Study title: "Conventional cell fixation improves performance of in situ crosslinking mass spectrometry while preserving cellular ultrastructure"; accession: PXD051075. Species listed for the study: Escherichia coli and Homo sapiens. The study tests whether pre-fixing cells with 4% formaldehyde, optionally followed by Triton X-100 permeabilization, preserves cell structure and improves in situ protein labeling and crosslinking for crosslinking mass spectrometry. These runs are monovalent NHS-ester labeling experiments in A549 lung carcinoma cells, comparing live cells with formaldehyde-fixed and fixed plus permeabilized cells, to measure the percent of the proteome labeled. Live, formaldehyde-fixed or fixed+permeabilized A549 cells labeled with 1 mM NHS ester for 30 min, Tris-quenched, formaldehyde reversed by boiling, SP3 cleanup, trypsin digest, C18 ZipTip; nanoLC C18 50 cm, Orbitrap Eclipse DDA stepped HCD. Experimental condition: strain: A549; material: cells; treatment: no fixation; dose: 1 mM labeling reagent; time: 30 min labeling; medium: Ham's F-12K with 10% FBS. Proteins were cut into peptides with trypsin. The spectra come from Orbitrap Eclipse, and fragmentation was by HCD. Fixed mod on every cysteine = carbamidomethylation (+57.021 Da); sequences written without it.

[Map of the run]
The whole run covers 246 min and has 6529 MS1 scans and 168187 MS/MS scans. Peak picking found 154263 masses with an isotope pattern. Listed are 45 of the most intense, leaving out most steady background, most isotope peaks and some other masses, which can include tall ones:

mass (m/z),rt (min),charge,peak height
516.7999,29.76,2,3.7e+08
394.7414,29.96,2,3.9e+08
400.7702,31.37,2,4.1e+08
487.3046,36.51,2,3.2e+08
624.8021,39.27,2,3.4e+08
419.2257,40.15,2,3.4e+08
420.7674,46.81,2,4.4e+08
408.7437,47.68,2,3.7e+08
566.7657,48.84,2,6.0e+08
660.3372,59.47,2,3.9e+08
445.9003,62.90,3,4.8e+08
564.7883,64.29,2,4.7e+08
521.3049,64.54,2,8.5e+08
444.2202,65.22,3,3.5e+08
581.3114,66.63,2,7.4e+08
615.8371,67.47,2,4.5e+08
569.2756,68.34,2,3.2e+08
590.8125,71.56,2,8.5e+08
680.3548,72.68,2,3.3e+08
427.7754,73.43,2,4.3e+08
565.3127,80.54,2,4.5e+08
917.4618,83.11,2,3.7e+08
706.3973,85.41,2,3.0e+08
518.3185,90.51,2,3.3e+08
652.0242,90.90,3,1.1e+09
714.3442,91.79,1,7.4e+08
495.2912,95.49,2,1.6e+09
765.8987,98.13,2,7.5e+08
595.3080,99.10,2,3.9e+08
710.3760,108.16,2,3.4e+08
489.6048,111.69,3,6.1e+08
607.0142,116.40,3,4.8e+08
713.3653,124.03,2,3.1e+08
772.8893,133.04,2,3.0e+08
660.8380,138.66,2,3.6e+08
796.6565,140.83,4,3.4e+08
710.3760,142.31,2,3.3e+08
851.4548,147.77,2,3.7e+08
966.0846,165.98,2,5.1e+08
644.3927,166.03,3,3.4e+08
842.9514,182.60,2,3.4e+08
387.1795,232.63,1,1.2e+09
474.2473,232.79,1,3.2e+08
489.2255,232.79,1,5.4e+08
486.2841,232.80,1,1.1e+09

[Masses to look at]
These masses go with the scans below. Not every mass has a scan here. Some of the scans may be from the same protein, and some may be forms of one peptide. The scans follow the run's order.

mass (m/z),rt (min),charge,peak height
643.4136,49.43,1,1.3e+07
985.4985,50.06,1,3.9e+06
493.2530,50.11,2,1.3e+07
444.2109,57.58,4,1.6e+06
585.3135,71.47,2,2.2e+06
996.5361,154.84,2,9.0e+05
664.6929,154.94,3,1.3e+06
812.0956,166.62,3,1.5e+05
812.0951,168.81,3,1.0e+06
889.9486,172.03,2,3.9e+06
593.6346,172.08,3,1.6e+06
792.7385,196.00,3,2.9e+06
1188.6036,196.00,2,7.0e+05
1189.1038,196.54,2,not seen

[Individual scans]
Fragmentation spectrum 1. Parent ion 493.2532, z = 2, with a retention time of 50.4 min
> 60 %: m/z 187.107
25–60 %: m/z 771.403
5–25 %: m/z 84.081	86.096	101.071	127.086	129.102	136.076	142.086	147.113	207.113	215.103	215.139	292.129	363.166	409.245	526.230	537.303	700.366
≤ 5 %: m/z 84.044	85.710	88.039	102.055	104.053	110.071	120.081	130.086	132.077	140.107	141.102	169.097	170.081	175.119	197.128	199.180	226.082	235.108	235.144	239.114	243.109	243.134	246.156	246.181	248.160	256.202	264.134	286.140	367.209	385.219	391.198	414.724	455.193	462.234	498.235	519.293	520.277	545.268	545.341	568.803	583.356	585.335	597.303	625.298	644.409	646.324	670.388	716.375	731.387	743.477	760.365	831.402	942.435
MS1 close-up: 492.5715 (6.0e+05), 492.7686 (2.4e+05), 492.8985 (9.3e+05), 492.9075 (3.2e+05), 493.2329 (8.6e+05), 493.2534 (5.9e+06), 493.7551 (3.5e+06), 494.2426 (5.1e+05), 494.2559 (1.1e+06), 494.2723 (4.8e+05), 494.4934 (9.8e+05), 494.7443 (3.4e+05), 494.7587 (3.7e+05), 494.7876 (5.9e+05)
ID: DVAYQYVK [0.99]
Annotated peaks: 84.044 = immonium Q-NH3, 84.081 = immonium K-NH3, 88.039 = a1, 101.071 = immonium Q, 129.102 = y1-H2O, 130.086 = y1-NH3, 136.076 = immonium Y, 147.113 = y1, 187.107 = a2, 207.113 = int. AY-CO, 215.103 = b2, 235.108 = int. AY, 246.181 = y2, 264.134 = int. YQ-CO, 286.140 = b3, 292.129 = int. YQ, 363.166 = int. AYQ, 391.198 = int. QYV, 409.245 = y3, 455.193 = int. YQY, 462.234 = int. VAYQ, 519.293 = y4-H2O, 520.277 = y4-NH3, 526.230 = int. AYQY, 537.303 = y4, 700.366 = y5, 771.403 = y6

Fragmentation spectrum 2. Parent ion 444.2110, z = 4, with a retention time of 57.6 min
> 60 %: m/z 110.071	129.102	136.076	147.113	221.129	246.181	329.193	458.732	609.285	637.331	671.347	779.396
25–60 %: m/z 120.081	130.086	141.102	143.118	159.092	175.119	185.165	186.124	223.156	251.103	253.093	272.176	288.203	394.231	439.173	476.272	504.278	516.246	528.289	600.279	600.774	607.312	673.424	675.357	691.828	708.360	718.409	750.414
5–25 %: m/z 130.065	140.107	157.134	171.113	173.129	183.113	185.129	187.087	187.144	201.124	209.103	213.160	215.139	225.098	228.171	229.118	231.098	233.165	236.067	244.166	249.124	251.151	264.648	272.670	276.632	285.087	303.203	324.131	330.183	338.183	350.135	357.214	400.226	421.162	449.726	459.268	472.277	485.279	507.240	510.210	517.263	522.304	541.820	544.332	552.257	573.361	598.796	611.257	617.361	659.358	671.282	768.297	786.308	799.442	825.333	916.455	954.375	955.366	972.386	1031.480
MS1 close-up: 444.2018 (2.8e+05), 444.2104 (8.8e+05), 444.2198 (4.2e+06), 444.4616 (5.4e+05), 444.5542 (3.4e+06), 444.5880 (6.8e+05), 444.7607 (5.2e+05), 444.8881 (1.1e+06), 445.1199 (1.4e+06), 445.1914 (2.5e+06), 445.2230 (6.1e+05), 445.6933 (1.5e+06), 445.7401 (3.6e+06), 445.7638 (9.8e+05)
ID: IDYGEYMDKN(+0.98)NVRR [0.90]
Annotated peaks: 136.076 = immonium Y, 175.119 = y1, 201.124 = a2, 229.118 = b2, 272.670 = y4 2+, 330.183 = y5 2+, 394.231 = y6 2+, 517.263 = y8 2+, 544.332 = y4, 598.796 = y9 2+, 659.358 = y5, 691.828 = y11 2+

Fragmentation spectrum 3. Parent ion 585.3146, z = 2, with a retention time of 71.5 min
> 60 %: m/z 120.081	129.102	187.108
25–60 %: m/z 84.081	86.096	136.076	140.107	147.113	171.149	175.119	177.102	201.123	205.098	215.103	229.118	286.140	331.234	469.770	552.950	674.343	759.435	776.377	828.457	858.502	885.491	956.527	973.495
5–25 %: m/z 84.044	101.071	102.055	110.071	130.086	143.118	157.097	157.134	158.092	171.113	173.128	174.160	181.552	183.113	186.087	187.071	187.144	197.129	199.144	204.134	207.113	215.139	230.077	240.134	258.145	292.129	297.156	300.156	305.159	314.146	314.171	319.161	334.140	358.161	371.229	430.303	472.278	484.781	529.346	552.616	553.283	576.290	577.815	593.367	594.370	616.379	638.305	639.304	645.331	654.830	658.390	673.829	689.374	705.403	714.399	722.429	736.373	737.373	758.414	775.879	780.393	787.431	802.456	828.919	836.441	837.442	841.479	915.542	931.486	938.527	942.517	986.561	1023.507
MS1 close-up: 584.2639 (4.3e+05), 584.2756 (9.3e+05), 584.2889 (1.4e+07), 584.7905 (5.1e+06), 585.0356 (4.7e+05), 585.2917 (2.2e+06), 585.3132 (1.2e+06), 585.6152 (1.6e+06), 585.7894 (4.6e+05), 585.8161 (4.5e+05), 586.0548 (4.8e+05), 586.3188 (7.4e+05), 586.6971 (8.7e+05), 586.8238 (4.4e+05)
Compared with scan 1, the neutral mass is about 184.12 Da heavier. Recurring here: scan 1's b2, b3 and y1. Moved by the same mass: scan 1's y2 to 430.303 (y3 here), y3 to 593.367 (y4 here).
ID: DVAYQYVK(+56.03)K [0.75]
Annotated peaks: 84.044 = immonium Q-NH3, 84.081 = immonium K-NH3, 101.071 = immonium Q, 129.102 = y1-H2O, 130.086 = y1-NH3, 136.076 = immonium Y, 147.113 = y1, 187.108 = a2, 215.103 = b2, 258.145 = a3, 286.140 = b3, 331.234 = y2, 430.303 = y3, 593.367 = y4, 1023.507 = b8

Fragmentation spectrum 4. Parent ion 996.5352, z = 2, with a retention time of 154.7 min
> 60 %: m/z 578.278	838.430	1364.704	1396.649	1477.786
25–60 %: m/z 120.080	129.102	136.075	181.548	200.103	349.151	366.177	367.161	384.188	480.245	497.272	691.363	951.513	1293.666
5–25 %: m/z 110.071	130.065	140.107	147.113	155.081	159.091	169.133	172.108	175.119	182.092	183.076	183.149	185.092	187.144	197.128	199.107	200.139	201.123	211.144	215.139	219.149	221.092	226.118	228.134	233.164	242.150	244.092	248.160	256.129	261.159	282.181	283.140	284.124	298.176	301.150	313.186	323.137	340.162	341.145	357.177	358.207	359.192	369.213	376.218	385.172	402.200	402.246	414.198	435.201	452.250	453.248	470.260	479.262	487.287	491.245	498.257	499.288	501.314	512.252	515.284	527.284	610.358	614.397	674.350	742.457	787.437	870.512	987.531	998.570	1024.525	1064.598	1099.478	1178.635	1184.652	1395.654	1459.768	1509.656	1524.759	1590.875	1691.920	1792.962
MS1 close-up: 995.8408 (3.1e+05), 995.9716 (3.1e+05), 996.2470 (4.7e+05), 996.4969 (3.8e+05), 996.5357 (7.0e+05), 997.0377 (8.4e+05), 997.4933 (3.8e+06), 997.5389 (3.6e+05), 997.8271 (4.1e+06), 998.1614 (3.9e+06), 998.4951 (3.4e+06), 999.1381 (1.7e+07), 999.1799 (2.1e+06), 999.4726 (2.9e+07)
ID: QATTIIADNIIFLSDQTK [0.99]
Annotated peaks: 120.080 = immonium F, 129.102 = y1-H2O, 147.113 = y1, 172.108 = a2, 182.092 = b2-H2O, 183.076 = b2-NH3, 187.144 = int. TI-CO, 197.128 = int. TI-H2O, 200.103 = b2, 200.139 = int. NI-CO, 201.123 = int. LS, 215.139 = int. TI, 228.134 = int. NI, 233.164 = int. IF-CO, 244.092 = int. DQ, 248.160 = y2, 261.159 = int. IF, 283.140 = b3-H2O, 284.124 = b3-NH3, 301.150 = b3, 358.207 = y3-H2O, 359.192 = y3-NH3, 376.218 = y3, 384.188 = b4-H2O, 385.172 = b4-NH3, 402.200 = b4, 414.198 = int. IADN, 487.287 = a5, 491.245 = y4, 497.272 = b5-H2O, 498.257 = b5-NH3, 515.284 = b5, 578.278 = y5, 610.358 = b6-H2O, 691.363 = y6, 838.430 = y7, 951.513 = y8, 987.531 = prec-H2O 2+, 1024.525 = b10-NH3, 1064.598 = y9, 1178.635 = y10, 1293.666 = y11, 1364.704 = y12, 1459.768 = y13-H2O, 1477.786 = y13, 1590.875 = y14, 1691.920 = y15, 1792.962 = y16

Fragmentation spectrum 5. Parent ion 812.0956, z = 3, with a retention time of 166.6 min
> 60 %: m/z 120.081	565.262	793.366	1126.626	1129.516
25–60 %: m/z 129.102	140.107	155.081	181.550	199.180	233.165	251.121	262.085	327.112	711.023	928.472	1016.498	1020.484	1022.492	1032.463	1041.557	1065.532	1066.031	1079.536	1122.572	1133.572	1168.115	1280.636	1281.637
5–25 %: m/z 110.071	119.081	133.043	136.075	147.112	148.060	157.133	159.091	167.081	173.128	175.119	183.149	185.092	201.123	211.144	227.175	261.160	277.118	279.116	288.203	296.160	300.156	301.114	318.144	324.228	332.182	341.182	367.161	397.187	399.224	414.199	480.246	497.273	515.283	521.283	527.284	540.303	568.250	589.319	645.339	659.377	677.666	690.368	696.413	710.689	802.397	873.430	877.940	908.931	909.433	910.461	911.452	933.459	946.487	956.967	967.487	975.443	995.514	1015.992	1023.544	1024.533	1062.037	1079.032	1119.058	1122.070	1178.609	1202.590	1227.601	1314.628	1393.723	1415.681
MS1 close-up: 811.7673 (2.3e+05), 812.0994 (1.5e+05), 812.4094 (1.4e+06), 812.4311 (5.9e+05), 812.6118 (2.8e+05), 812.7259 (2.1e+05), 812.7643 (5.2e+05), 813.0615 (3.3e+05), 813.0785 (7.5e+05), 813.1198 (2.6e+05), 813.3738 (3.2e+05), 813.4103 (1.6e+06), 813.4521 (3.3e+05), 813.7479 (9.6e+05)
Against scan 4, the neutral mass is about 442.21 Da heavier. Recurring here: that scan's b5. Shifted by that mass: scan 4's y1 to 589.319 (y4 here), y2 to 690.368 (y5 here), y4 to 933.459 (y7 here), y5 to 1020.484 (y8 here), y6 to 1133.572 (y9 here).
ID: QATTIIADNIIFLSDQTKEK(+56.03)E [0.90]
Annotated peaks: 120.081 = immonium F, 148.060 = y1, 332.182 = y2, 497.273 = b5-H2O, 515.283 = b5, 589.319 = y4, 690.368 = y5, 910.461 = b9-H2O, 911.452 = b9-NH3, 928.472 = b9, 933.459 = y7, 1020.484 = y8, 1023.544 = b10-H2O, 1024.533 = b10-NH3, 1041.557 = b10, 1133.572 = y9, 1280.636 = y10, 1281.637 = y10 isotope, 1393.723 = y11

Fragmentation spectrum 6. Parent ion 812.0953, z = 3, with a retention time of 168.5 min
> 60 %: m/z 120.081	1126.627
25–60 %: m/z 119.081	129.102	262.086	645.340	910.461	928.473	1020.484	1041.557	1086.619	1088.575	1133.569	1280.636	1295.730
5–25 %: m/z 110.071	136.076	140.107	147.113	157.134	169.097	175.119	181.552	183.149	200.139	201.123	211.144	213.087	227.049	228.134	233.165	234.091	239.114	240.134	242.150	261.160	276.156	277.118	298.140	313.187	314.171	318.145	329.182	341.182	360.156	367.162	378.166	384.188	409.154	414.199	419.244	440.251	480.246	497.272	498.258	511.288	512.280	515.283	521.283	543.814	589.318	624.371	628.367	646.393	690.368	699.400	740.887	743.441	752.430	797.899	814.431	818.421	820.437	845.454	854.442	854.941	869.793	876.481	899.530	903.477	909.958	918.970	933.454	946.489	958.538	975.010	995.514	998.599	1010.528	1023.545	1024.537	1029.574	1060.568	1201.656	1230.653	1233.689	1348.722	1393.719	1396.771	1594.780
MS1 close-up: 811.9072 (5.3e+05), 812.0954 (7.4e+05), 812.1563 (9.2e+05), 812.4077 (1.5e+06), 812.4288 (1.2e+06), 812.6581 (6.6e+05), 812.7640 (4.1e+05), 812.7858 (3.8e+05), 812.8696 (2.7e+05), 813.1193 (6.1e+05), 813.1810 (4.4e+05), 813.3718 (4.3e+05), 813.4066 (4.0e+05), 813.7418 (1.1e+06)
The same precursor as scan 5, but 2 min later. Recurring here: scan 5's b10, y4, y5, y7, y8, y9, y10 and y11.
ID: QATTIIADNIIFLSDQTKEK(+56.03)E [0.55]; else QATTIIADNIIFLSDQTK(+56.03)EKE [0.35]
The doubt is over which residue is modified.
Annotated peaks (top candidate): 120.081 = immonium F, 314.171 = y2-H2O, 384.188 = b4-H2O, 414.199 = int. IADN, 497.272 = b5-H2O, 498.258 = b5-NH3, 515.283 = b5, 589.318 = y4, 628.367 = b6, 690.368 = y5, 699.400 = b7, 814.431 = b8, 818.421 = y6, 910.461 = b9-H2O, 928.473 = b9, 933.454 = y7, 1020.484 = y8, 1023.545 = b10-H2O, 1024.537 = b10-NH3, 1041.557 = b10, 1133.569 = y9, 1280.636 = y10, 1393.719 = y11, 1396.771 = b13-H2O

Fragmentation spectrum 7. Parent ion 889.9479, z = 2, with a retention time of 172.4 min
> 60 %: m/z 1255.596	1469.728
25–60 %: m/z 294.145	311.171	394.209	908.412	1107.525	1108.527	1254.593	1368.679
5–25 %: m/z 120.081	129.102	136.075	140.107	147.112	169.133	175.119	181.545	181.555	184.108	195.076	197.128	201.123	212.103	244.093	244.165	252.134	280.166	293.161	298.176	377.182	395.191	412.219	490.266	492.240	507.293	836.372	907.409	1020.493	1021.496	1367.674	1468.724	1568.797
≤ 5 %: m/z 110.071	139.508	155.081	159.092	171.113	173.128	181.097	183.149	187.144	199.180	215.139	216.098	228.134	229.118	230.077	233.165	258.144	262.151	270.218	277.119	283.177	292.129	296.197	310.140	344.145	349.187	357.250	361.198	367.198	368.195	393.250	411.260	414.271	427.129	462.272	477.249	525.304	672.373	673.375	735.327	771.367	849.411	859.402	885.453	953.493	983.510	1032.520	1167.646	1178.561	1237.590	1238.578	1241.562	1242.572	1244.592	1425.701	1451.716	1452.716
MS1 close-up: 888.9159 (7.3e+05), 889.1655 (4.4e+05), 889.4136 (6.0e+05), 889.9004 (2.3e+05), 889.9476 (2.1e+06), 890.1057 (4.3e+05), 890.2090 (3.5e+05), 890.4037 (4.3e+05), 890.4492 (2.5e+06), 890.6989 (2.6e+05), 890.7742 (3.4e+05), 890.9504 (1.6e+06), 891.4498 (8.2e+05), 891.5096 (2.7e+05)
ID: NPVTIFSLATNEMWR [0.99]
Annotated peaks: 120.081 = immonium F, 159.092 = immonium W, 169.133 = int. PV-CO, 173.128 = int. VT-CO, 175.119 = y1, 184.108 = a2, 187.144 = int. TI-CO, 195.076 = b2-NH3, 197.128 = int. PV, 201.123 = int. VT, 212.103 = b2, 215.139 = int. TI, 216.098 = int. TN, 244.093 = int. NE, 280.166 = int. PVT-H2O, 283.177 = a3, 293.161 = b3-H2O, 294.145 = b3-NH3, 298.176 = int. PVT, 311.171 = b3, 361.198 = y2, 394.209 = b4-H2O, 395.191 = b4-NH3, 411.260 = int. PVTI, 412.219 = b4, 492.240 = y3, 507.293 = b5-H2O, 525.304 = b5, 672.373 = b6, 735.327 = y5, 836.372 = y6, 907.409 = y7, 1020.493 = y8, 1107.525 = y9, 1254.593 = y10, 1367.674 = y11, 1468.724 = y12

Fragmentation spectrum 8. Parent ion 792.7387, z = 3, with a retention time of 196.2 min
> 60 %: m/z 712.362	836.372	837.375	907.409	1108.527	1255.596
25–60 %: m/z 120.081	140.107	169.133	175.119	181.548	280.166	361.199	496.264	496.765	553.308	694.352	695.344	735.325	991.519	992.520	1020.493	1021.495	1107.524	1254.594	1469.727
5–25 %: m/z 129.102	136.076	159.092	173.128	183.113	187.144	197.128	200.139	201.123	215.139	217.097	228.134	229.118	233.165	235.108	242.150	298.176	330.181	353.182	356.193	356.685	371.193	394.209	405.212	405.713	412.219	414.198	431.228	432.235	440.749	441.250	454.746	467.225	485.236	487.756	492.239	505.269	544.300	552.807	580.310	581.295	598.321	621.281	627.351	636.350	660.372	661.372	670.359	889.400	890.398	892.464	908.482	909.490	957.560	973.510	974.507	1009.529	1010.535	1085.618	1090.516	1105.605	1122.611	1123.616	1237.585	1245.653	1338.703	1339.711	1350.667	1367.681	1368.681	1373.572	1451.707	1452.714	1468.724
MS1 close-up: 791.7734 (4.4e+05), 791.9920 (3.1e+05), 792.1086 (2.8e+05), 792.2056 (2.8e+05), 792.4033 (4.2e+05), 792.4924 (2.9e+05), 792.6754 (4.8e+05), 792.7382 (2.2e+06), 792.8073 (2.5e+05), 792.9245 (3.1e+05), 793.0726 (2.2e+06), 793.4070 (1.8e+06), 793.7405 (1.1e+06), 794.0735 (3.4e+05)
Compared with scan 7, this peptide measures about 597.31 Da heavier. Shared peaks include scan 7's y5, y6, y7, y8, y9, y10, y11 and y12. Moved by the same mass: scan 7's b3 to 908.482 (b8 here), b4 to 1009.529 (b9 here), b5 to 1122.611 (b10 here).
ID: QVEGK(+56.03)NPVTIFSLATNEMWR [0.90]
Annotated peaks: 120.081 = immonium F, 159.092 = immonium W, 169.133 = int. PV-CO, 173.128 = int. VT-CO, 175.119 = y1, 183.113 = int. VT-H2O, 187.144 = int. TI-CO, 197.128 = int. PV, 200.139 = a2, 201.123 = int. VT, 215.139 = int. TI, 217.097 = int. FS-H2O, 228.134 = b2, 229.118 = int. VE, 235.108 = int. FS, 242.150 = int. GK(+56.03), 280.166 = int. PVT-H2O, 298.176 = int. PVT, 353.182 = int. EGK(+56.03)-H2O, 356.193 = int. GK(+56.03)N, 356.685 = b6 2+, 361.199 = y2, 371.193 = int. EGK(+56.03), 405.212 = b7 2+, 412.219 = int. NPVT, 414.198 = b4, 454.746 = b8 2+, 485.236 = int. EGK(+56.03)N, 492.239 = y3, 496.264 = b9-H2O 2+, 505.269 = b9 2+, 552.807 = b10-H2O 2+, 580.310 = b5-H2O, 581.295 = b5-NH3, 598.321 = b5, 621.281 = y4, 694.352 = b6-H2O, 712.362 = b6, 735.325 = y5, 836.372 = y6, 889.400 = y7-H2O, 907.409 = y7, 908.482 = b8, 991.519 = b9-H2O, 1009.529 = b9, 1010.535 = b9 isotope, 1020.493 = y8, 1107.524 = y9, 1122.611 = b10, 1254.594 = y10, 1338.703 = b12-H2O, 1339.711 = b12-H2O isotope, 1367.681 = y11, 1451.707 = y12-NH3, 1452.714 = y12-NH3 isotope, 1468.724 = y12

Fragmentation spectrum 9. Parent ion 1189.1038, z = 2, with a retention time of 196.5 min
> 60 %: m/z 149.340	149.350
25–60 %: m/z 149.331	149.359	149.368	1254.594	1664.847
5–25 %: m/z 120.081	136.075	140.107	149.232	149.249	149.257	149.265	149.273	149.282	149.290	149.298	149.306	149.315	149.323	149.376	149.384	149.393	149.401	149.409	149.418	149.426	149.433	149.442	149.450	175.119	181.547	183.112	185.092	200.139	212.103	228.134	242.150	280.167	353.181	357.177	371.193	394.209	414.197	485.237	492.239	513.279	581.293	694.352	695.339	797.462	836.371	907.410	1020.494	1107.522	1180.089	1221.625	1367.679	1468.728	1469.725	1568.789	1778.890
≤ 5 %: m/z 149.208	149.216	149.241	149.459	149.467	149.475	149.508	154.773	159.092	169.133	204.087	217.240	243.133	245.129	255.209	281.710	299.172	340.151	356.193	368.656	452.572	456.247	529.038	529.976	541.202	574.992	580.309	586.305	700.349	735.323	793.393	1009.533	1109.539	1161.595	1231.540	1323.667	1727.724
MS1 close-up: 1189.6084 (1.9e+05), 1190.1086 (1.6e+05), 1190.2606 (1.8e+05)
ID: QVEGK(+56.03)NPVTIFSLATNEMWR via the M+1 peak [0.90]
Annotated peaks: 120.081 = immonium F, 159.092 = immonium W, 175.119 = y1, 200.139 = a2, 228.134 = b2, 340.151 = b3-NH3, 353.181 = int. EGK(+56.03)-H2O, 356.193 = int. GK(+56.03)N, 357.177 = b3, 371.193 = int. EGK(+56.03), 414.197 = b4, 485.237 = int. EGK(+56.03)N, 492.239 = y3, 580.309 = b5-H2O, 581.293 = b5-NH3, 694.352 = b6-H2O, 695.339 = b6-NH3, 735.323 = y5, 836.371 = y6, 907.410 = y7, 1009.533 = b9, 1020.494 = y8, 1107.522 = y9, 1180.089 = prec-NH3 2+, 1254.594 = y10, 1367.679 = y11, 1468.728 = y12, 1469.725 = y12 isotope, 1664.847 = y14, 1778.890 = y15

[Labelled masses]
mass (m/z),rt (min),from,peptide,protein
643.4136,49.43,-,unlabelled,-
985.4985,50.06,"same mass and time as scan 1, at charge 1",DVAYQYVK,SSBP1
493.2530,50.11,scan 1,DVAYQYVK,SSBP1
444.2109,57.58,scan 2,IDYGEYMDKN(+0.98)NVRR,SSBP1
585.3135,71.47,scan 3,DVAYQYVK(+56.03)K (uncertain),"SSBP1, if the peptide is right"
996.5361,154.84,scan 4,QATTIIADNIIFLSDQTK,SSBP1
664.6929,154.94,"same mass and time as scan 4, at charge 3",QATTIIADNIIFLSDQTK,SSBP1
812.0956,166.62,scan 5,QATTIIADNIIFLSDQTKEK(+56.03)E,SSBP1
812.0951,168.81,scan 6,QATTIIADNIIFLSDQTKEK(+56.03)E (site uncertain),SSBP1
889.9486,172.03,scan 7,NPVTIFSLATNEMWR,SSBP1
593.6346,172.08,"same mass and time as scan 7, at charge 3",NPVTIFSLATNEMWR,SSBP1
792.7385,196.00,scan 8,QVEGK(+56.03)NPVTIFSLATNEMWR,SSBP1
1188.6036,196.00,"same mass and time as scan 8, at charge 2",QVEGK(+56.03)NPVTIFSLATNEMWR,SSBP1
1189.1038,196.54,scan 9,QVEGK(+56.03)NPVTIFSLATNEMWR via the M+1 peak,SSBP1

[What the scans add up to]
- Scans 1, 2, 4, 5, 6, 7, 8 and 9: 6 peptides of Single-stranded DNA-binding protein, mitochondrial (SSBP1, Q04837). These scans cover residues 47-66, 96-103 and 114-148 of its 148 residues. Scan 3 may belong here too.